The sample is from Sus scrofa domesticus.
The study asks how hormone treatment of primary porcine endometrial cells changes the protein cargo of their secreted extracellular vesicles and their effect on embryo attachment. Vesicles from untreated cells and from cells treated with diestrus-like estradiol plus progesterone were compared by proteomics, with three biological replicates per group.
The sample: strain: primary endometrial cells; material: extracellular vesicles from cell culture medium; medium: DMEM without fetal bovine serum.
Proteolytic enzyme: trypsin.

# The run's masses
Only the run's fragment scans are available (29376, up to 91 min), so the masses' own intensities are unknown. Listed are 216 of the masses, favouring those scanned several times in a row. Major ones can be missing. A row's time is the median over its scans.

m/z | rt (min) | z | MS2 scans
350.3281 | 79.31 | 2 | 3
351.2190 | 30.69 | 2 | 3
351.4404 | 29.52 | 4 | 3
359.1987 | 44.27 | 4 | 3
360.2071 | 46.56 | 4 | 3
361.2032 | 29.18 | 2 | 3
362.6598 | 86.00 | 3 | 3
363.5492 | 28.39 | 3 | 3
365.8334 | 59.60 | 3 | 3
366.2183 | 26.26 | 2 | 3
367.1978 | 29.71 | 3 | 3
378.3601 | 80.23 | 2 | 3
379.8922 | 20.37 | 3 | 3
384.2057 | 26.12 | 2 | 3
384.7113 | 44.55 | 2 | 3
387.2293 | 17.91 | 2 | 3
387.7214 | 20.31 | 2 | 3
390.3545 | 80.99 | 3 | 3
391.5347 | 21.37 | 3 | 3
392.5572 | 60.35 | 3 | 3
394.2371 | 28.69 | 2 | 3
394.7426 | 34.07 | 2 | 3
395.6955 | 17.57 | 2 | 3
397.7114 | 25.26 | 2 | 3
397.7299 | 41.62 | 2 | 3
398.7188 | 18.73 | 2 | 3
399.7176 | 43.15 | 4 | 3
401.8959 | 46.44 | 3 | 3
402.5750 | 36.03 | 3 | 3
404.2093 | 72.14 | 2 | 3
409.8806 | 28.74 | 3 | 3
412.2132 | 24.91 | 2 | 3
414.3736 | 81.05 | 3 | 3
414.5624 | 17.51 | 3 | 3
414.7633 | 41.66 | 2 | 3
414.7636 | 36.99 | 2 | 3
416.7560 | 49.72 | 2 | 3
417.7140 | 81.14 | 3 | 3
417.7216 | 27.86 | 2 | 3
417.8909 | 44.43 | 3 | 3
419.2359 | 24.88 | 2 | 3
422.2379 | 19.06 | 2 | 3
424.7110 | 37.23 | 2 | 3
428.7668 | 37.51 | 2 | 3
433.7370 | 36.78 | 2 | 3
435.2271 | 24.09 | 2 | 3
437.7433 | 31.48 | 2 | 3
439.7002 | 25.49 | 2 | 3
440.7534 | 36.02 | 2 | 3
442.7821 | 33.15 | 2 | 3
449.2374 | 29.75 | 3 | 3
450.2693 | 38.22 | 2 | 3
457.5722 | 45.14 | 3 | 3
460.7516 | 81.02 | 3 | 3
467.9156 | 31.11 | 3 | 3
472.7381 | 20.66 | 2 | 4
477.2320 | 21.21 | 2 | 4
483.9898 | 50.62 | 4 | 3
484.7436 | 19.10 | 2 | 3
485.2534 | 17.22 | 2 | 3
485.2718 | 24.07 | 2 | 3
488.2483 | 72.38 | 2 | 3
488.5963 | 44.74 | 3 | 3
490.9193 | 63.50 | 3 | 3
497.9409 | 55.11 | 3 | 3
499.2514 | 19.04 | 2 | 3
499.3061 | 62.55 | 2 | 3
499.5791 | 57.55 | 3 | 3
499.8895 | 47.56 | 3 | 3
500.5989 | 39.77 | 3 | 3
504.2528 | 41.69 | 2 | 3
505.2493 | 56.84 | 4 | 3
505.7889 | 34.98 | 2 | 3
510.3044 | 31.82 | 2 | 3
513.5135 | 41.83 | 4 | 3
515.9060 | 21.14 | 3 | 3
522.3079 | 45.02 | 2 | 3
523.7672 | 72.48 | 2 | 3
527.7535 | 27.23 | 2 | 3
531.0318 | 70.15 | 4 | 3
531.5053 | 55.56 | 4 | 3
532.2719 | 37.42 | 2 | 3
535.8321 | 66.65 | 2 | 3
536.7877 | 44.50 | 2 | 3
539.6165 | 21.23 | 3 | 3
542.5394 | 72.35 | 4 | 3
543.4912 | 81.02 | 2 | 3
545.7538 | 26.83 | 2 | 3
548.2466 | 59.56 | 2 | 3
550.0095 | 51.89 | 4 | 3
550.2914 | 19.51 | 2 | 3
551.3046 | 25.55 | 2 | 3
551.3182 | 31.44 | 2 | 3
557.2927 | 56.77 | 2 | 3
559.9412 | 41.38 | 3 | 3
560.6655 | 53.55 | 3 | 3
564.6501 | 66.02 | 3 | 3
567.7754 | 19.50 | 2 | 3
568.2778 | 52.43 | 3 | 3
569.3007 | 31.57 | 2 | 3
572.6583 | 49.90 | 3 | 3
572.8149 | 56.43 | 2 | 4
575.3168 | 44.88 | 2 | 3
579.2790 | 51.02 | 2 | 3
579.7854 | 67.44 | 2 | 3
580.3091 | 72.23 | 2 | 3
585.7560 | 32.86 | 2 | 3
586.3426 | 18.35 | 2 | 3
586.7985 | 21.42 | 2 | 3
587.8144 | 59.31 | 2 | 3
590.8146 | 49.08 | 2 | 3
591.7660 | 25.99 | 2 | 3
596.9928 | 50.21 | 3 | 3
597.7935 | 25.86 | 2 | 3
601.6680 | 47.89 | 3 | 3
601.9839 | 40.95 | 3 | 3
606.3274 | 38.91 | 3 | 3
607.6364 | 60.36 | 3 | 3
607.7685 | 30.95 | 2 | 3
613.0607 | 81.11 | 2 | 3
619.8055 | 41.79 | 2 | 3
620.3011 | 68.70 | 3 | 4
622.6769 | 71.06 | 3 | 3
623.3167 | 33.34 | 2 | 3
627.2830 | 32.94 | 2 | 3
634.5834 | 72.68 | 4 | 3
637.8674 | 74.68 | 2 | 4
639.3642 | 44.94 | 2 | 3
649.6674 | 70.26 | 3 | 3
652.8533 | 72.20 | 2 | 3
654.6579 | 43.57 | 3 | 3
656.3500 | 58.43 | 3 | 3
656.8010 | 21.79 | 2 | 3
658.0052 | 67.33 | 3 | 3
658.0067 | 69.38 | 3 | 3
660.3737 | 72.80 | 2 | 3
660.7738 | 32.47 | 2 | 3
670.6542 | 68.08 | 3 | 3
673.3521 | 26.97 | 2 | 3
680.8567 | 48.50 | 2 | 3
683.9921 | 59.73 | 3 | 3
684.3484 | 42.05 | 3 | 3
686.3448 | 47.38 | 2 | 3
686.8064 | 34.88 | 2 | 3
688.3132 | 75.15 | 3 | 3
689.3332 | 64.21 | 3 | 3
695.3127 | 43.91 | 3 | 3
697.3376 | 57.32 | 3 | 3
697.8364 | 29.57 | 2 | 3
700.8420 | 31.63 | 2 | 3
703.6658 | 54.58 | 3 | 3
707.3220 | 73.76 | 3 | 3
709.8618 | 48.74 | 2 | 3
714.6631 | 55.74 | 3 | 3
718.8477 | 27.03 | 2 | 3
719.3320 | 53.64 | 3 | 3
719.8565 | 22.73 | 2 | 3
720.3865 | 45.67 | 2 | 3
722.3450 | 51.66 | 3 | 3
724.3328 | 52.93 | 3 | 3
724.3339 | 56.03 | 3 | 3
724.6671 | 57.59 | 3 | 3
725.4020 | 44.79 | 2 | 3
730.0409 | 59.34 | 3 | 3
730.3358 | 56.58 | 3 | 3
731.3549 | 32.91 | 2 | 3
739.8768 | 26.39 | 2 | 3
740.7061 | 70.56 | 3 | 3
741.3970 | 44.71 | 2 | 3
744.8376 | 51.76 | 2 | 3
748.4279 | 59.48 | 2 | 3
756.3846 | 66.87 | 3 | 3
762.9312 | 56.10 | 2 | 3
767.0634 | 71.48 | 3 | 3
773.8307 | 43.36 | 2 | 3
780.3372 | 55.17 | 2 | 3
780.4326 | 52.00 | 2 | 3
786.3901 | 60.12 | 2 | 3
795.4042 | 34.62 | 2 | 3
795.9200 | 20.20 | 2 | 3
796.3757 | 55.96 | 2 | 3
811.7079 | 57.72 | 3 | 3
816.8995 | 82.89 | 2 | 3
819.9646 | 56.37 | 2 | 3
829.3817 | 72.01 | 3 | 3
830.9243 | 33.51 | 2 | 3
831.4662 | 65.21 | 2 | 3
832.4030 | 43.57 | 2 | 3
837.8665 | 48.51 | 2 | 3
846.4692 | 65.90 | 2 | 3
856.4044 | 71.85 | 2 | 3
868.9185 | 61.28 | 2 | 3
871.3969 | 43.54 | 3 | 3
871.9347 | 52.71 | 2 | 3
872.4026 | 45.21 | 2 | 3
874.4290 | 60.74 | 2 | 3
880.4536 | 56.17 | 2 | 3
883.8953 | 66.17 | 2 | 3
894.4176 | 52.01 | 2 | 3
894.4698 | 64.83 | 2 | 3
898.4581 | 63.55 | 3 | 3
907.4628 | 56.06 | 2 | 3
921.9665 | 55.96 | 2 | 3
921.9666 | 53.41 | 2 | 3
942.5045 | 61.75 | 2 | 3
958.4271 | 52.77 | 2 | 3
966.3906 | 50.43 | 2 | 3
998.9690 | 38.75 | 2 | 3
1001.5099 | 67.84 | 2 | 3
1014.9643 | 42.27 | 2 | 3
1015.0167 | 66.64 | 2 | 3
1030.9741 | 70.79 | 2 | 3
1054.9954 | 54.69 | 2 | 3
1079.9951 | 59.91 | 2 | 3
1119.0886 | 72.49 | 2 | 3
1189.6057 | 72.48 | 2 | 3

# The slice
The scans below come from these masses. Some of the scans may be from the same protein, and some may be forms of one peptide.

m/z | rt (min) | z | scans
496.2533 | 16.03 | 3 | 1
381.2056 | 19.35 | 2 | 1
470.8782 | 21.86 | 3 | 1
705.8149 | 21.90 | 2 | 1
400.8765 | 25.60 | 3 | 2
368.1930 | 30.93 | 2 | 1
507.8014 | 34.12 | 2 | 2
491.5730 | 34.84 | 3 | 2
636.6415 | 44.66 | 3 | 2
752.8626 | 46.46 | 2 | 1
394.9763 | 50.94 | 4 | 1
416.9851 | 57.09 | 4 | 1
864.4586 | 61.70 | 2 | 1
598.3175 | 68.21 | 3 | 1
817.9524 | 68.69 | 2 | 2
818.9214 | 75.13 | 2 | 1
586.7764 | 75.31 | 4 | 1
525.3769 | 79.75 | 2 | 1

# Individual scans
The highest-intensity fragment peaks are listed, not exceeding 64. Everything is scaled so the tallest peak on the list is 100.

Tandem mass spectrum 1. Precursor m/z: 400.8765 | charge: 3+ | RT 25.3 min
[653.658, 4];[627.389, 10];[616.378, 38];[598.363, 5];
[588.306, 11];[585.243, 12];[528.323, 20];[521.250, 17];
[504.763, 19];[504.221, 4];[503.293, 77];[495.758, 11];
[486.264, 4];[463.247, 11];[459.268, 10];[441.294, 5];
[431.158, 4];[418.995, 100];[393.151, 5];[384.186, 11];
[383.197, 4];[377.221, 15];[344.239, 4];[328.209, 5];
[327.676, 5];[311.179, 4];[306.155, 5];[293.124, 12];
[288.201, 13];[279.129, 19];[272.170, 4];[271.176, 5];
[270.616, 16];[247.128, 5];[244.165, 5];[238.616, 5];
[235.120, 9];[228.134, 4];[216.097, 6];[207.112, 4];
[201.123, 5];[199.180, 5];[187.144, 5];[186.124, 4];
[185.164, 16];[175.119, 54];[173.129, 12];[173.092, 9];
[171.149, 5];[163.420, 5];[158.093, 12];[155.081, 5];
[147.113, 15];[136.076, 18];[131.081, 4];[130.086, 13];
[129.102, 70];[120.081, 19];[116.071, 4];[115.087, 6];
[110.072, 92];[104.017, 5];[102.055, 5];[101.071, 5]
Assignments: 175.12 y1 +R | 288.20 y2 +L | 503.29 y4 +TN | 616.38 y5 +L | 377.22 y6 2+ +H | 463.25 y8 2+ +GD | 585.24 b5 | 293.12 b5 2+ | 158.09 y1-NH3 | 271.18 y2-NH3 | 486.26 y4-NH3 | 598.36 y5-H2O | 384.19 b4-CH4SO | 431.16 b4-NH3 | 110.07 imm(H)
Sequence: KM(ox)GDHLTNLR [very strong, 99%]
From: Ferritin (A0A4X1VYT5)

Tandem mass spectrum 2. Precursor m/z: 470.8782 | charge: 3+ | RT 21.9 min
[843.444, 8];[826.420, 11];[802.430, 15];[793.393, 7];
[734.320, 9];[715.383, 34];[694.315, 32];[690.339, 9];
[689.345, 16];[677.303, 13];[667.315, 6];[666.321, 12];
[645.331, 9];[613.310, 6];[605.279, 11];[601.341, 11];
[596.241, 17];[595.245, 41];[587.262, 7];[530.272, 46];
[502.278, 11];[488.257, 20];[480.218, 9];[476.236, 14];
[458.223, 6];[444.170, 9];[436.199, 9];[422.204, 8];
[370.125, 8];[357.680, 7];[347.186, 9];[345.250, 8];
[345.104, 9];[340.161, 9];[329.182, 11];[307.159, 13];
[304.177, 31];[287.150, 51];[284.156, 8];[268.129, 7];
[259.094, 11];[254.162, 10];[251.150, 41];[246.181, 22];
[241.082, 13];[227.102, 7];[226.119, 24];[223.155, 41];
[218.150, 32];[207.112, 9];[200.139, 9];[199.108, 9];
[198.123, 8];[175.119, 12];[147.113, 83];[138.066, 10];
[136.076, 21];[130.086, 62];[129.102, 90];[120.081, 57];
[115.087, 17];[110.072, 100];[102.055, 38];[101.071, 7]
Assignments: 147.11 y1 +K | 218.15 y2 +A | 476.24 y4 +EE | 605.28 y5 +E | 734.32 y6 +E | 304.18 b2 +FR | 530.27 b4 +PE | 677.30 b5 +M(ox) | 129.10 y1-H2O | 130.09 y1-NH3 | 200.14 y2-H2O | 329.18 y3-H2O | 458.22 y4-H2O | 587.26 y5-H2O | 287.15 b2-NH3 | 613.31 b5-CH4SO | 502.28 a4 | 102.06 imm(E) | 120.08 imm(F)
Sequence: FRPEM(ox)EEEEAK [very strong, 99%]
From: Proteasome subunit beta type-7 (PSMB7, A1XQU1)
Probable co-eluting peptide: HLNDDVVK (2+), giving 246.18 y2 | 251.15 b2 | 345.25 y3 | 480.22 b4 | 595.25 b5 | 689.35 y6 | 694.32 b6 | 802.43 y7

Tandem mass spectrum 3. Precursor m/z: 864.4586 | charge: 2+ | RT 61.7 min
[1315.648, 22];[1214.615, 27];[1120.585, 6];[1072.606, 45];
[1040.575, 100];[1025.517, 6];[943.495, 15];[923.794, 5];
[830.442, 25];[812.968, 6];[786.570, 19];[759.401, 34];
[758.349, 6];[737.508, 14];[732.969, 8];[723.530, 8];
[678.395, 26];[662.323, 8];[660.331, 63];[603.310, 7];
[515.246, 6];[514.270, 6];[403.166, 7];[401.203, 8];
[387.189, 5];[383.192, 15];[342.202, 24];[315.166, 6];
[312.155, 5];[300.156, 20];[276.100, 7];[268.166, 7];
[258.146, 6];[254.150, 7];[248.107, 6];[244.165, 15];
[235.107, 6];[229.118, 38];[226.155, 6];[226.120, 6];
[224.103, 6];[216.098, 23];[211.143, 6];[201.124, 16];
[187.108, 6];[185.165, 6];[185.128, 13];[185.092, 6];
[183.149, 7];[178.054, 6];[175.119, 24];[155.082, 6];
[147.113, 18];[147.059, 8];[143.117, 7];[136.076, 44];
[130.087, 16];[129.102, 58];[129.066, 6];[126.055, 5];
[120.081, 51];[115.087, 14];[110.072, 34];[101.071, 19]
Assignments: 147.11 y1 +K | 603.31 y5 | 660.33 y6 +G | 759.40 y7 +V | 830.44 y8 +A | 1040.58 y10 +PL | 1214.62 y11 +C[+71.0371] | 229.12 b2 +ID | 342.20 b3 +L | 129.10 y1-H2O | 130.09 y1-NH3 | 258.15 y2-H2O | 387.19 y3-NH3 | 515.25 y4-NH3 | 201.12 a2 | 300.16 internal DLA | 401.20 internal DLAT | 101.07 imm(Q)
Sequence: IDLATC[+71.0371]PLAVGAQQEK [strong, 90%]
From: Cystatin E/M (CST6, A0A4X1UDP8)

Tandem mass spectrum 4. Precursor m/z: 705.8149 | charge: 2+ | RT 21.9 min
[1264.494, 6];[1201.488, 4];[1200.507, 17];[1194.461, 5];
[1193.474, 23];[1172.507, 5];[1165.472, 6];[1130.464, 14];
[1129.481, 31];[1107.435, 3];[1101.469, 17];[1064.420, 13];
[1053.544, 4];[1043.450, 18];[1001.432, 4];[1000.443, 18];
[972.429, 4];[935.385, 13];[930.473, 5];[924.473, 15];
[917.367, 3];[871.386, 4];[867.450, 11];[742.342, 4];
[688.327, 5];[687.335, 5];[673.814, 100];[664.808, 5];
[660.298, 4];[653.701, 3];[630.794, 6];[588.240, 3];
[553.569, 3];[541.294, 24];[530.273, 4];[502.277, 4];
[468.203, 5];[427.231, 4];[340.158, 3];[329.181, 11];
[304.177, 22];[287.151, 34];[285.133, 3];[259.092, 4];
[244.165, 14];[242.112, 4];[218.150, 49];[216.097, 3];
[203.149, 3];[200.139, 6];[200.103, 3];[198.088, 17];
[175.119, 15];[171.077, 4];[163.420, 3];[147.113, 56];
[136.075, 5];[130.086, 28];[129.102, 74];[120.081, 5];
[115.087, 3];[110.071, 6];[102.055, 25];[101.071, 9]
Same neutral mass as scan 2, in a different charge state and at about the same time. The peaks in common include that scan's b2, b4, y1 and y2.
Assignments: 147.11 y1 +K | 218.15 y2 +A | 1107.44 y9 | 304.18 b2 +FR | 530.27 b4 +PE | 935.39 b7 +M(ox)EE | 468.20 b7 2+ | 1064.42 b8 +E | 1193.47 b9 +E | 1264.49 b10 +A | 129.10 y1-H2O | 130.09 y1-NH3 | 200.14 y2-H2O | 329.18 y3-H2O | 588.24 y5-NH3 | 1043.45 y9-CH4SO | 287.15 b2-NH3 | 917.37 b7-H2O | 1129.48 b9-CH4SO | 1200.51 b10-CH4SO | 502.28 a4 | 673.81 p-CH4SO 2+ | 102.06 imm(E) | 120.08 imm(F)
Sequence: FRPEM(ox)EEEEAK [very strong, 99%]
From: Proteasome subunit beta type-7 (PSMB7, A1XQU1)

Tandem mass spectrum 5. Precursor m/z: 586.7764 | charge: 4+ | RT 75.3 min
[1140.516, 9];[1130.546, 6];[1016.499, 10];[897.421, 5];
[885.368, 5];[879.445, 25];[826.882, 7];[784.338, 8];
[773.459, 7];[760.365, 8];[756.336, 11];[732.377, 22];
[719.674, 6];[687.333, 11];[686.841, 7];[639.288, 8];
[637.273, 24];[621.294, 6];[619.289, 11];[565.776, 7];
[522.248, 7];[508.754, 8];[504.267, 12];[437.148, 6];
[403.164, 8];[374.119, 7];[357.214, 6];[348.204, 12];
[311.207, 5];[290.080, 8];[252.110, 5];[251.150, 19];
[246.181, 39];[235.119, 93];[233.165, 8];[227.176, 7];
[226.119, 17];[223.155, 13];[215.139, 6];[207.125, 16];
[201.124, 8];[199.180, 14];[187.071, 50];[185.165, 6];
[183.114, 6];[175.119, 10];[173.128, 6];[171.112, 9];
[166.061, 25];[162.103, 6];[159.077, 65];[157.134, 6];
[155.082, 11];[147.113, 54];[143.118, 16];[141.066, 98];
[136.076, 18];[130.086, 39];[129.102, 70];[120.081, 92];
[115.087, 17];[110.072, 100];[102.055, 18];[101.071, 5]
Assignments: 147.11 y1 +K | 246.18 y2 +V | 504.27 y4 +EE | 619.29 y5 +D | 732.38 y6 +L | 879.45 y7 +F | 1016.50 y8 +H | 508.75 y8 2+ | 1130.55 y9 +N | 565.78 y9 2+ | 686.84 y11 2+ +LE | 187.07 b2 +AD | 129.10 y1-H2O | 130.09 y1-NH3 | 357.21 y3-H2O | 621.29 y10-H2O 2+ | 403.16 b7-H2O 2+ | 159.08 a2 | 207.13 internal PH-CO | 223.16 internal HL-CO | 235.12 internal PH | 251.15 internal HL | 252.11 internal NH | 290.08 internal C[+71.0371]D | 348.20 internal PHL | 374.12 internal DEE | 437.15 internal C[+71.0371]DF | 522.25 internal PHLC[+71.0371] | 637.27 internal PHLC[+71.0371]D | 784.34 internal PHLC[+71.0371]DF | 102.06 imm(E) | 110.07 imm(H) | 120.08 imm(F)
Sequence: ADPHLC[+71.0371]DFLENHFLDEEVK as its M+2 isotope [strong, 90%]
From: Ferritin (A0A4X1VYT5)

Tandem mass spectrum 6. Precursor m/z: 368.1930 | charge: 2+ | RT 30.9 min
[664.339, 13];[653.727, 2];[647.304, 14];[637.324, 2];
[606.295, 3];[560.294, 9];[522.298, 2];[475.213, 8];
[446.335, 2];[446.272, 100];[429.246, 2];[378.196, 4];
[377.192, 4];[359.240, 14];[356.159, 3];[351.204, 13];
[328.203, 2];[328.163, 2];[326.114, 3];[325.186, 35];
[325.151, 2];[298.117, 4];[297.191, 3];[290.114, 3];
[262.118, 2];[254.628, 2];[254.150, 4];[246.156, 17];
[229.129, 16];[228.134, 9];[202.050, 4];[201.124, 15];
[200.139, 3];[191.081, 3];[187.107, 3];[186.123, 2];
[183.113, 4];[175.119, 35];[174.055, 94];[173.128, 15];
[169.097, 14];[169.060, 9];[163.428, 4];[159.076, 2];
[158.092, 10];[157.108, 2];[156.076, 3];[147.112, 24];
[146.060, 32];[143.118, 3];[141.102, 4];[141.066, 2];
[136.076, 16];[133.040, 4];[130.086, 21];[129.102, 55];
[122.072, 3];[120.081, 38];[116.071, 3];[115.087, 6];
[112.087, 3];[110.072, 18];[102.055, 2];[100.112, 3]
Assignments: 175.12 y1 +R | 246.16 y2 +A | 359.24 y3 +I | 446.27 y4 +S | 664.34 y6 +SM | 159.08 b2 +AS | 290.11 b3 +M | 157.11 y1-H2O | 158.09 y1-NH3 | 229.13 y2-NH3 | 429.25 y4-NH3 | 141.07 b2-H2O | 262.12 a3 | 112.09 imm(R-NH3)
Sequence: ASMSIAR [very strong, 99%]
From: Kelch like family member 1 (KLHL1, A0A8D1Q1Z0)

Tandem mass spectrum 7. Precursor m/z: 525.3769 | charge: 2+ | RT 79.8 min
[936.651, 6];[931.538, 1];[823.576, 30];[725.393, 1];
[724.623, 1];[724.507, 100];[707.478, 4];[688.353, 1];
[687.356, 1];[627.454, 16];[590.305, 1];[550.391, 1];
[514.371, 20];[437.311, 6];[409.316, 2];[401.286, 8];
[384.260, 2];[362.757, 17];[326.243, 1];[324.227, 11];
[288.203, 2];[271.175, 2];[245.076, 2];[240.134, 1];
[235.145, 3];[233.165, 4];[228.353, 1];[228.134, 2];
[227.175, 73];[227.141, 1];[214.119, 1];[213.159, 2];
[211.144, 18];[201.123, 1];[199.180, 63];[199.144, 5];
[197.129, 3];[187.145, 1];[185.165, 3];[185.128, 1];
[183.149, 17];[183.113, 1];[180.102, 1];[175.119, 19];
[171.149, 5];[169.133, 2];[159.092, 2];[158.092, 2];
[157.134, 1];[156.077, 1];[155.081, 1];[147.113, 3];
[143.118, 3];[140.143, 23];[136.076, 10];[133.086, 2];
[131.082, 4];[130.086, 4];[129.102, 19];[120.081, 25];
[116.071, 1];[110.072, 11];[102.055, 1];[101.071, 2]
Assignments: 175.12 y1 +R | 288.20 y2 +L | 401.29 y3 +L | 514.37 y4 +I | 627.45 y5 +L | 724.51 y6 +P | 362.76 y6 2+ | 823.58 y7 +V | 936.65 y8 +L | 227.18 b2 +IL | 326.24 b3 +V | 158.09 y1-NH3 | 271.18 y2-NH3 | 384.26 y3-NH3 | 707.48 y6-NH3 | 199.18 a2 | 169.13 internal VP-CO | 183.15 internal PL-CO | 185.17 internal LV-CO | 197.13 internal VP | 211.14 internal PL | 213.16 internal LV | 324.23 internal PLI | 437.31 internal PLIL
Sequence: ILVPLILLR [very strong, 99%]
From: Bcl-2 Bcl-2 homology region 1-3 domain-containing protein (A0A8D0NLX7)

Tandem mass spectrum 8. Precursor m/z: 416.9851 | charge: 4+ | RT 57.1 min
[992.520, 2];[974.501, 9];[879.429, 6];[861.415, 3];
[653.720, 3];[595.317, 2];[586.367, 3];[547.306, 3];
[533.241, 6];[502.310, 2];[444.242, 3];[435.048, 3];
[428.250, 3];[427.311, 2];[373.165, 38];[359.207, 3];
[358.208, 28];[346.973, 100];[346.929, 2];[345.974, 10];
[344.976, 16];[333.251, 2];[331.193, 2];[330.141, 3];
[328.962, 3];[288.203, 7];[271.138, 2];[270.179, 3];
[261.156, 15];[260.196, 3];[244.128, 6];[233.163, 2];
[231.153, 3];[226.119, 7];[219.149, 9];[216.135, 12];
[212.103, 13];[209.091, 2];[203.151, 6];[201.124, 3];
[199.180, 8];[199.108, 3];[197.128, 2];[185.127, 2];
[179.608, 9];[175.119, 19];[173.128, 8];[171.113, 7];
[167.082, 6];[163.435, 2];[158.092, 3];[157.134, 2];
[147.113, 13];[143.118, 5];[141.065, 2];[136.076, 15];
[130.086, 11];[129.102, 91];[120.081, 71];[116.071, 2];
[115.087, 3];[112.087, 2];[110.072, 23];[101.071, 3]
Assignments: 147.11 y1 +K | 261.16 y2 +N | 358.21 y3 +P | 179.61 y3 2+ | 216.14 b2 +SK | 444.24 b4 +LD | 129.10 y1-H2O | 130.09 y1-NH3 | 244.13 y2-NH3 | 199.11 b2-NH3 | 595.32 b10-H2O 2+ | 112.09 imm(R-NH3) | 120.08 imm(F) | 136.08 imm(Y)
Sequence: SKLDFLRPYSVPNK as its M+1 isotope [moderate, 80%]; other [very weak, 20%]
From: Proteasome subunit beta type-7 (PSMB7, A1XQU1), if the peptide is right

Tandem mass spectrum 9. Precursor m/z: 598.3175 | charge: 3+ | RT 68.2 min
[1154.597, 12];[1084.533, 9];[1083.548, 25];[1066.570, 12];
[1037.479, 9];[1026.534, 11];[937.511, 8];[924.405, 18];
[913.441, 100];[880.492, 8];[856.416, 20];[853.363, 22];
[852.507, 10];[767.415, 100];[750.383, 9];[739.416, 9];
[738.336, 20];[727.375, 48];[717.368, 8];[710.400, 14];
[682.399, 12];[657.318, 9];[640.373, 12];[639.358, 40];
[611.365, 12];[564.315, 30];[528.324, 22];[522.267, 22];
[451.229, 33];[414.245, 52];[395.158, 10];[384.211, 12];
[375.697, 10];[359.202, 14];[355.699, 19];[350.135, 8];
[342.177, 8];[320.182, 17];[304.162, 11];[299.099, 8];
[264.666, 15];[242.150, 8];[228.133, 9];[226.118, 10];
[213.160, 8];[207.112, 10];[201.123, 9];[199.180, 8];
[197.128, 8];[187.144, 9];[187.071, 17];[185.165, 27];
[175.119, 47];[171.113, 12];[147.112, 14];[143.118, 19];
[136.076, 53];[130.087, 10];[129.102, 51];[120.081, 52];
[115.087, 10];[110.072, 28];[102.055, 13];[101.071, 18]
Assignments: 175.12 y1 +R | 304.16 y2 +E | 451.23 y3 +F | 226.12 y3 2+ | 564.32 y4 +L | 727.38 y5 +Y | 856.42 y6 +E | 913.44 y7 +G | 1026.53 y8 +L | 1083.55 y9 +G | 1154.60 y10 +A | 414.25 b4 | 639.36 b6 +PQ | 320.18 b6 2+ | 710.40 b7 +A | 355.70 b7 2+ | 767.42 b8 +G | 384.21 b8 2+ | 880.49 b9 +L | 937.51 b10 +G | 1066.57 b11 +E | 750.38 b8-NH3 | 375.70 b8-NH3 2+ | 611.37 a6 | 682.40 a7 | 739.42 a8 | 852.51 a9 | 143.12 internal GL-CO | 171.11 internal GL | 187.07 internal GE | 201.12 internal LS | 228.13 internal GLG | 242.15 internal AGL | 350.14 internal GEY | 101.07 imm(Q) | 102.06 imm(E) | 120.08 imm(F) | 136.08 imm(Y)
Sequence: RLSGPQAGLGEYLFER [very strong, 99%]
From: Ferritin (A0A4X1VYT5)

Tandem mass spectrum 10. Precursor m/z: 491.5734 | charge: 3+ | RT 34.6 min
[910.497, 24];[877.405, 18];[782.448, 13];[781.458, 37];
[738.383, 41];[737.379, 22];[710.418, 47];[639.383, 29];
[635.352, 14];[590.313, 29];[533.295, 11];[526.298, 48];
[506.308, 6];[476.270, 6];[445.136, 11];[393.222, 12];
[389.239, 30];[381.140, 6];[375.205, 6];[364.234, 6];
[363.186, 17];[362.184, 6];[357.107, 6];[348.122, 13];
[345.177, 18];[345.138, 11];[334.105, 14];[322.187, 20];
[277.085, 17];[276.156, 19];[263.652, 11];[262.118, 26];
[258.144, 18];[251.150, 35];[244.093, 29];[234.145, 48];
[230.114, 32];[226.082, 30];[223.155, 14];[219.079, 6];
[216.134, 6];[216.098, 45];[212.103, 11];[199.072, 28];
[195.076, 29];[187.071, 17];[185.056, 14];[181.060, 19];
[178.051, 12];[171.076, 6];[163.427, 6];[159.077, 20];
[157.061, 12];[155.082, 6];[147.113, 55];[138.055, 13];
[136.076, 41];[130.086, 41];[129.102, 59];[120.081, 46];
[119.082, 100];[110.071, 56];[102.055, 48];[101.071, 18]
Assignments: 147.11 y1 +K | 276.16 y2 +E | 389.24 y3 +L | 526.30 y4 +H | 263.65 y4 2+ | 639.38 y5 +L | 710.42 y6 +A | 781.46 y7 +A | 910.50 y8 +E | 230.11 b2 +TQ | 345.14 b3 +D | 129.10 y1-H2O | 130.09 y1-NH3 | 258.14 y2-H2O | 212.10 b2-H2O | 322.19 internal ALH | 334.11 internal DAM(ox) | 348.12 internal AM(ox)E | 364.23 internal LHL | 393.22 internal AALH | 101.07 imm(Q) | 102.06 imm(E) | 110.07 imm(H)
Sequence: TQDAM(ox)EAALHLEK [very strong, 99%]
From: Ferritin (A0A4X1VYT5)
Probable co-eluting peptide: NEFNLESK (2+), giving 234.15 y2 | 244.09 b2 | 363.19 y3 | 476.27 y4 | 590.31 y5 | 737.38 y6

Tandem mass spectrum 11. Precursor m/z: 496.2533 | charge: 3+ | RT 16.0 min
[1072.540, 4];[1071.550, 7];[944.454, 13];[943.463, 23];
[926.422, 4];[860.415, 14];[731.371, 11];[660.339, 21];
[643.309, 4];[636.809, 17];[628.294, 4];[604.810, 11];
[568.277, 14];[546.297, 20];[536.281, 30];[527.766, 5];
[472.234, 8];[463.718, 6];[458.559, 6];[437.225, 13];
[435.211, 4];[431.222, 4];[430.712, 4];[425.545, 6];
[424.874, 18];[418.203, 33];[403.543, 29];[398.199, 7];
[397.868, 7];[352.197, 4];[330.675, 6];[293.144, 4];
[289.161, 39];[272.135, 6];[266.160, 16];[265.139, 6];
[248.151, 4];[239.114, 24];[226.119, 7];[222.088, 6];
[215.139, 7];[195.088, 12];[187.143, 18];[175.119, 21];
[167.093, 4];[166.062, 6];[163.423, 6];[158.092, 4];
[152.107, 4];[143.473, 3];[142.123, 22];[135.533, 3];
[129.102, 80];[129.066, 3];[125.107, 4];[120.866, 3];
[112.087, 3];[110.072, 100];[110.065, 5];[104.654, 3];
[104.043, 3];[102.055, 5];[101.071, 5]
Assignments: 175.12 y1 +R | 289.16 y2 +N | 418.20 y3 +E | 546.30 y4 +K | 660.34 y5 +N | 330.68 y5 2+ | 731.37 y6 +A | 860.42 y7 +E | 430.71 y7 2+ | 568.28 y9 2+ +KM(ox) | 636.81 y10 2+ +H | 424.87 y10 3+ | 458.56 y11 3+ +T | 215.14 b2 +LT | 352.20 b3 +H | 158.09 y1-NH3 | 272.14 y2-NH3 | 265.14 y4-NH3 2+ | 643.31 y5-NH3 | 943.46 y8-CH4SO | 1071.55 y9-CH4SO | 536.28 y9-CH4SO 2+ | 604.81 y10-CH4SO 2+ | 628.29 y10-NH3 2+ | 187.14 a2 | 239.11 internal TH | 266.16 internal HK | 102.06 imm(E) | 110.07 imm(H) | 112.09 imm(R-NH3)
Sequence: LTHKM(ox)EANKENR [very strong, 99%]
From: Stathmin (STMN1, Q6DUB7)

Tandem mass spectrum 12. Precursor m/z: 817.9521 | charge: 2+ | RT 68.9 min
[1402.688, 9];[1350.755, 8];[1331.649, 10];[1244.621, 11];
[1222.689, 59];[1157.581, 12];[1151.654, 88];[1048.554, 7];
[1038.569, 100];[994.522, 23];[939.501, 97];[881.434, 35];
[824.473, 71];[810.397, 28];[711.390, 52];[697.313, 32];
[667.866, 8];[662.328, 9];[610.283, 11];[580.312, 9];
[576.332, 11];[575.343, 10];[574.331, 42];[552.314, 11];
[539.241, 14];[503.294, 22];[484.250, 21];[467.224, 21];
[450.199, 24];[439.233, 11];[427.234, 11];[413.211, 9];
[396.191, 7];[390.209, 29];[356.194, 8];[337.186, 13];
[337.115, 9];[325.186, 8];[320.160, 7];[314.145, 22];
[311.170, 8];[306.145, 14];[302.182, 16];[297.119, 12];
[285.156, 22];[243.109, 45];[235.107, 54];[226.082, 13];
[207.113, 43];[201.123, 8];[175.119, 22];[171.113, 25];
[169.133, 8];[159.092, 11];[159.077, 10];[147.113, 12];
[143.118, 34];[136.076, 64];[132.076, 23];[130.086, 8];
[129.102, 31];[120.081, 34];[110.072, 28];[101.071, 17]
Assignments: 175.12 y1 +R | 390.21 y4 +GSA | 503.29 y5 +L | 574.33 y6 +A | 711.39 y7 +H | 824.47 y8 +L | 939.50 y9 +D | 1038.57 y10 +V | 1151.65 y11 +L | 576.33 y11 2+ | 1222.69 y12 +A | 1350.76 y13 +Q | 171.11 b2 +GL | 285.16 b3 +N | 413.21 b4 +Q | 484.25 b5 +A | 396.19 b4-NH3 | 467.22 b5-NH3 | 580.31 b6-NH3 | 143.12 a2 | 159.08 internal SA | 243.11 internal NQ | 314.15 internal NQA | 356.19 internal LNQ | 101.07 imm(Q) | 110.07 imm(H)
Sequence: GLNQALVDLHALGSAR [very strong, 99%]
From: Ferritin (A0A4X1VYT5)

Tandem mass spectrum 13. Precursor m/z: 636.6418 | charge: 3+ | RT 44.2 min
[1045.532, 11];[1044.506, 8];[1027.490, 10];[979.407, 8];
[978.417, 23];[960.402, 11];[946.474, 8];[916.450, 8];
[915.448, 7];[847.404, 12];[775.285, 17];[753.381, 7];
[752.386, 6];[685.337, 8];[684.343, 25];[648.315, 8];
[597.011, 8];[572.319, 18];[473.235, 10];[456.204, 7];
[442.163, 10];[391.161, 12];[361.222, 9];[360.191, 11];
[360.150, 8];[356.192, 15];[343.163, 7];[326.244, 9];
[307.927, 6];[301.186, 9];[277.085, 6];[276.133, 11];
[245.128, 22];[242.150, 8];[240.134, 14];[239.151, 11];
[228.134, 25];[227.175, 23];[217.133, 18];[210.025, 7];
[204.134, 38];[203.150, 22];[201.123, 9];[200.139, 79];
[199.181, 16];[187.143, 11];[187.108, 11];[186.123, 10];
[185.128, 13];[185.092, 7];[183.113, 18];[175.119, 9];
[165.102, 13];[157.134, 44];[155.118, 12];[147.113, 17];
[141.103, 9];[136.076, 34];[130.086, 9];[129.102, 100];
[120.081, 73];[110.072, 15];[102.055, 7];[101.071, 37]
Assignments: 147.11 y1 +K | 204.13 y2 +G | 978.42 y8 | 185.13 b2 +AL | 129.10 y1-H2O | 130.09 y1-NH3 | 186.12 y2-H2O | 187.11 y2-NH3 | 960.40 y8-H2O | 157.13 a2 | 343.16 internal QDV | 391.16 internal FQD | 775.29 internal PSQDEW(diox) | 101.07 imm(Q) | 102.06 imm(E) | 120.08 imm(F)
Sequence: ALFQDVQKPSQDEW(diox)GK [very weak, 35%]; other [moderate, 65%]
From: Ferritin (A0A4X1VYT5), if the peptide is right

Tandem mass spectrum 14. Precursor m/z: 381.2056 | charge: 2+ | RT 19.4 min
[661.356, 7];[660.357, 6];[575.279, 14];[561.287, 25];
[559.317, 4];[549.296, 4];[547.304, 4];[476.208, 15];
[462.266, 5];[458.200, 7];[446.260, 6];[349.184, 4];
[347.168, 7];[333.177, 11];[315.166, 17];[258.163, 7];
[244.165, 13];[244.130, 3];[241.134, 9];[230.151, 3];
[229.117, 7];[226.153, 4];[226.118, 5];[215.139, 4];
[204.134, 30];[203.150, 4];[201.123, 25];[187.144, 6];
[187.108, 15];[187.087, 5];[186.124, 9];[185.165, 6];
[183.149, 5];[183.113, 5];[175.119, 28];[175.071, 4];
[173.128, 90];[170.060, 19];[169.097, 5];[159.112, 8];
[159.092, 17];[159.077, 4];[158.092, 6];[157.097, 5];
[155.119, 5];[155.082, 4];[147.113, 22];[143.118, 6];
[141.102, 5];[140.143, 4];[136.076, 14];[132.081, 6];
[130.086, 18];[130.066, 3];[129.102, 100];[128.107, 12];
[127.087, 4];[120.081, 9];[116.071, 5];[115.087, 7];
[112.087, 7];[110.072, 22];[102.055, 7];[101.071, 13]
Assignments: 147.11 y1 +K | 204.13 y2 +G | 333.18 y3 +E | 446.26 y4 +I | 561.29 y5 +D | 660.36 y6 +V | 201.12 b2 +TV | 129.10 y1-H2O | 130.09 y1-NH3 | 186.12 y2-H2O | 187.11 y2-NH3 | 315.17 y3-H2O | 183.11 b2-H2O | 173.13 a2 | 102.06 imm(E)
Sequence: TVDIEGK [very strong, 99%]
From: Ras-related protein Rab-13 (RAB13, A0A4X1VZW5)

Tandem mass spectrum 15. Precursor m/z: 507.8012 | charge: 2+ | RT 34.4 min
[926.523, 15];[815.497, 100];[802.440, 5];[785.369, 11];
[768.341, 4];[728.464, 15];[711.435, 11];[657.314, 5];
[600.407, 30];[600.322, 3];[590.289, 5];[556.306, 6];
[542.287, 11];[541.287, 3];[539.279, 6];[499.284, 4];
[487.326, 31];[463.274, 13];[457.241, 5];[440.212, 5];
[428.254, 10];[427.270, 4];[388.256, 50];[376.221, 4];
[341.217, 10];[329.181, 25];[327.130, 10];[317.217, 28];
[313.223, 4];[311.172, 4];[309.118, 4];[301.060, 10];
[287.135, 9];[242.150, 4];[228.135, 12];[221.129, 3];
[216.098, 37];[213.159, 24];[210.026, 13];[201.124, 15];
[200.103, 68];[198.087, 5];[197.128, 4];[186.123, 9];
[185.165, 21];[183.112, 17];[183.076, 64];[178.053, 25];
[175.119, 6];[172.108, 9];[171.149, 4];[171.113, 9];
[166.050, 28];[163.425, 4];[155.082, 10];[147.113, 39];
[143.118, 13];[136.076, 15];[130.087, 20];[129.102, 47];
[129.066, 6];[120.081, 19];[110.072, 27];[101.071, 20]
Assignments: 147.11 y1 +K | 317.22 y3 +GI | 388.26 y4 +A | 487.33 y5 +V | 600.41 y6 +L | 728.46 y7 +Q | 815.50 y8 +S | 200.10 b2 +AQ | 287.14 b3 +S | 129.10 y1-H2O | 130.09 y1-NH3 | 711.44 y7-NH3 | 926.52 y9-NH3 | 463.27 y9-H2O 2+ | 183.08 b2-NH3 | 172.11 a2 | 499.28 p-NH3 2+ | 129.07 internal AG | 143.12 internal VA-CO | 171.11 internal VA | 185.17 internal LV-CO | 198.09 internal QS-H2O | 213.16 internal LV | 216.10 internal QS | 228.14 internal VAG | 242.15 internal QL | 311.17 internal SQL-H2O | 329.18 internal SQL | 341.22 internal QLV | 457.24 internal QSQL | 101.07 imm(Q)
Sequence: AQSQLVAGIK [very strong, 99%]
From: Cystatin E/M (CST6, A0A4X1UDP8)

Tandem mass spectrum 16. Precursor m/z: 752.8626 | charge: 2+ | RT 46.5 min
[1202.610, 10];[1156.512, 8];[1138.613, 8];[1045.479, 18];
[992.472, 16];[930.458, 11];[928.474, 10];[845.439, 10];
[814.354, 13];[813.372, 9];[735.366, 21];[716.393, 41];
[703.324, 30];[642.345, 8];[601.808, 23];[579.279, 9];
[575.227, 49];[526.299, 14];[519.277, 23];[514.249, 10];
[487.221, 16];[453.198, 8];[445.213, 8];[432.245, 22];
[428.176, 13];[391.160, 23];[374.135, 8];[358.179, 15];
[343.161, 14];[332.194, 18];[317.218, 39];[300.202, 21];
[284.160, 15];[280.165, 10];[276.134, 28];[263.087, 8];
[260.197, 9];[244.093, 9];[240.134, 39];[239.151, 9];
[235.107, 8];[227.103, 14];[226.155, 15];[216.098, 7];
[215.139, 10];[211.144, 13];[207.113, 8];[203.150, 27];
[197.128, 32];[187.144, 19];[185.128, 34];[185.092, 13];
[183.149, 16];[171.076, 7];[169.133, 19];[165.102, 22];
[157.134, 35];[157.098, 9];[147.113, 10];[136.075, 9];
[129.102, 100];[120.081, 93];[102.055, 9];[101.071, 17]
Assignments: 263.09 y2 +DE | 575.23 y5 +PSQ | 703.32 y6 +K | 930.46 y8 +VQ | 1045.48 y9 +D | 185.13 b2 +AL | 332.19 b3 +F | 343.16 y6-H2O 2+ | 813.37 y7-H2O | 814.35 y7-NH3 | 1156.51 y10-NH3 | 157.13 a2 | 391.16 internal FQD | 428.18 internal PSQD | 101.07 imm(Q) | 102.06 imm(E) | 120.08 imm(F)
Sequence: ALFQDVQKPSQDE [strong, 90%]
From: Ferritin (A0A4X1VYT5)

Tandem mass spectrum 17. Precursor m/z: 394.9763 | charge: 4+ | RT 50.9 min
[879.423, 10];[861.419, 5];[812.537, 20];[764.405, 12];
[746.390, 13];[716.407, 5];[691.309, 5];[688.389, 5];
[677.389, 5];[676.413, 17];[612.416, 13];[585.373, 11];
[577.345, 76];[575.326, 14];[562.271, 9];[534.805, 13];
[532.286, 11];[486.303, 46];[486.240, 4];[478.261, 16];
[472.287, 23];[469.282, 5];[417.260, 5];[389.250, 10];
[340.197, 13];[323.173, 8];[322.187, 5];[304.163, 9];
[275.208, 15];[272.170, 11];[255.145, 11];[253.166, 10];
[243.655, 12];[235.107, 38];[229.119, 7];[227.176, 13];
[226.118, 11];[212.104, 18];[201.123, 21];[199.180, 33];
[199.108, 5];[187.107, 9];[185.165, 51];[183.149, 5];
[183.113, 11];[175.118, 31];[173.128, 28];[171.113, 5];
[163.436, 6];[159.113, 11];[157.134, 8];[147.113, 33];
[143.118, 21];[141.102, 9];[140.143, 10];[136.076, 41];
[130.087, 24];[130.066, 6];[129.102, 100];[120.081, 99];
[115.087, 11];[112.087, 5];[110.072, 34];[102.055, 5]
Assignments: 147.11 y1 +K | 275.21 y2 +K | 389.25 y3 +N | 486.30 y4 +P | 243.66 y4 2+ | 585.37 y5 +V | 229.12 b2 +LD | 129.10 y1-H2O | 130.09 y1-NH3 | 201.12 a2 | 340.20 internal PNK | 417.26 internal FLR | 532.29 internal DFLR | 112.09 imm(R-NH3) | 120.08 imm(F) | 136.08 imm(Y)
Sequence: LDFLRPYSVPNKK [very strong, 99%]
From: Proteasome subunit beta type-7 (PSMB7, A1XQU1)

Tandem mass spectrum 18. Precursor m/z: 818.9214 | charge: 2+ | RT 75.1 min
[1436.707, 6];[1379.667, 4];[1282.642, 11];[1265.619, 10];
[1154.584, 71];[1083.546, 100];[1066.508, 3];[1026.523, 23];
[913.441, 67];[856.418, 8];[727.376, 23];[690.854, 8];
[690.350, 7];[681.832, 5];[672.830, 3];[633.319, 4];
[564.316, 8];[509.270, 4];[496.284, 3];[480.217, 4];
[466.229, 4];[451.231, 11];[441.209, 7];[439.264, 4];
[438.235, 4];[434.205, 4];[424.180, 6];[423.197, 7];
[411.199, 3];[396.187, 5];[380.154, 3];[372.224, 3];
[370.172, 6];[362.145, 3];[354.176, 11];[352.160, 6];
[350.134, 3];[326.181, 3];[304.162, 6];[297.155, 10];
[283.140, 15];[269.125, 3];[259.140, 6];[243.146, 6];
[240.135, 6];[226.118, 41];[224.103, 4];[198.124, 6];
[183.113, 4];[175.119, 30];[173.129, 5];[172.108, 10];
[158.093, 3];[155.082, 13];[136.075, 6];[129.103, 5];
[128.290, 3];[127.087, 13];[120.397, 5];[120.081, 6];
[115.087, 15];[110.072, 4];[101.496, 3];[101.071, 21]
Compared with scan 9, this peptide measures about 156.10 Da lighter. Recurring here: that scan's y3, y4, y5, y6, y7, y8, y9 and y10.
Assignments: 175.12 y1 +R | 304.16 y2 +E | 451.23 y3 +F | 564.32 y4 +L | 727.38 y5 +Y | 856.42 y6 +E | 913.44 y7 +G | 1026.52 y8 +L | 1083.55 y9 +G | 1154.58 y10 +A | 1282.64 y11 +Q | 690.35 y12 2+ +P | 1436.71 y13 +G | 158.09 y1-NH3 | 434.21 y3-NH3 | 1265.62 y11-NH3 | 681.83 y12-NH3 2+ | 183.11 b2-H2O | 240.14 b3-H2O | 466.23 b5-NH3 | 173.13 a2 | 127.09 internal GP-CO | 155.08 internal GP | 198.12 internal PQ-CO | 226.12 internal PQ | 283.14 internal GPQ | 297.16 internal PQA | 350.13 internal GEY | 354.18 internal GPQA | 370.17 internal SGPQ | 101.07 imm(Q) | 120.08 imm(F) | 136.08 imm(Y) | 690.85 y12 2+ iso1
Sequence: LSGPQAGLGEYLFER [very strong, 99%]
From: Ferritin (A0A4X1VYT5)

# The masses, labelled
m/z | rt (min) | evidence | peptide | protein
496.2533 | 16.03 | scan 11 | LTHKM(ox)EANKENR | STMN1
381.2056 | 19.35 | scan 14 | TVDIEGK | RAB13
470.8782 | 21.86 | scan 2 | FRPEM(ox)EEEEAK | PSMB7
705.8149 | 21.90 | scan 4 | FRPEM(ox)EEEEAK | PSMB7
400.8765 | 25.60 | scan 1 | KM(ox)GDHLTNLR | Ferritin (A0A4X1VYT5)
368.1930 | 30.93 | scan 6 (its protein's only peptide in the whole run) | ASMSIAR | KLHL1 (rests on one peptide)
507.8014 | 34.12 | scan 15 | AQSQLVAGIK | CST6
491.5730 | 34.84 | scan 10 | TQDAM(ox)EAALHLEK | Ferritin (A0A4X1VYT5)
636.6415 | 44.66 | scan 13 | ALFQDVQKPSQDEW(diox)GK (only a guess) | Ferritin (A0A4X1VYT5), if the peptide is right
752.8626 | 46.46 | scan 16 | ALFQDVQKPSQDE | Ferritin (A0A4X1VYT5)
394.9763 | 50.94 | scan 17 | LDFLRPYSVPNKK | PSMB7
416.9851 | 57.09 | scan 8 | SKLDFLRPYSVPNK as its M+1 isotope (uncertain) | PSMB7, if the peptide is right
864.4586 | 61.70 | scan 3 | IDLATC[+71.0371]PLAVGAQQEK | CST6
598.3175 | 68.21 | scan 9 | RLSGPQAGLGEYLFER | Ferritin (A0A4X1VYT5)
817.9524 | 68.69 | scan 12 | GLNQALVDLHALGSAR | Ferritin (A0A4X1VYT5)
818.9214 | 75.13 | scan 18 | LSGPQAGLGEYLFER | Ferritin (A0A4X1VYT5)
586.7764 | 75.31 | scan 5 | ADPHLC[+71.0371]DFLENHFLDEEVK as its M+2 isotope | Ferritin (A0A4X1VYT5)
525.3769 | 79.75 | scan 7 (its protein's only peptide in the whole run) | ILVPLILLR | Bcl-2 Bcl-2 homology region 1-3 domain-containing protein (A0A8D0NLX7) (rests on one peptide)

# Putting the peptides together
- Scans 1, 5, 9, 10, 12, 16 and 18: 7 peptides of Ferritin (A0A4X1VYT5). These scans cover residues 187-199, 203-250 and 254-279 of its 285 residues. Scan 13 may belong here too.
- Scans 2, 4 and 17: 2 peptides of Proteasome subunit beta type-7 (PSMB7, A1XQU1). These scans cover residues 185-195 and 226-238 of its 277 residues. Scan 8 may belong here too.
- Scans 3 and 15: 2 peptides of Cystatin E/M (CST6, A0A4X1UDP8). These scans cover residues 77-86 and 108-123 of its 149 residues.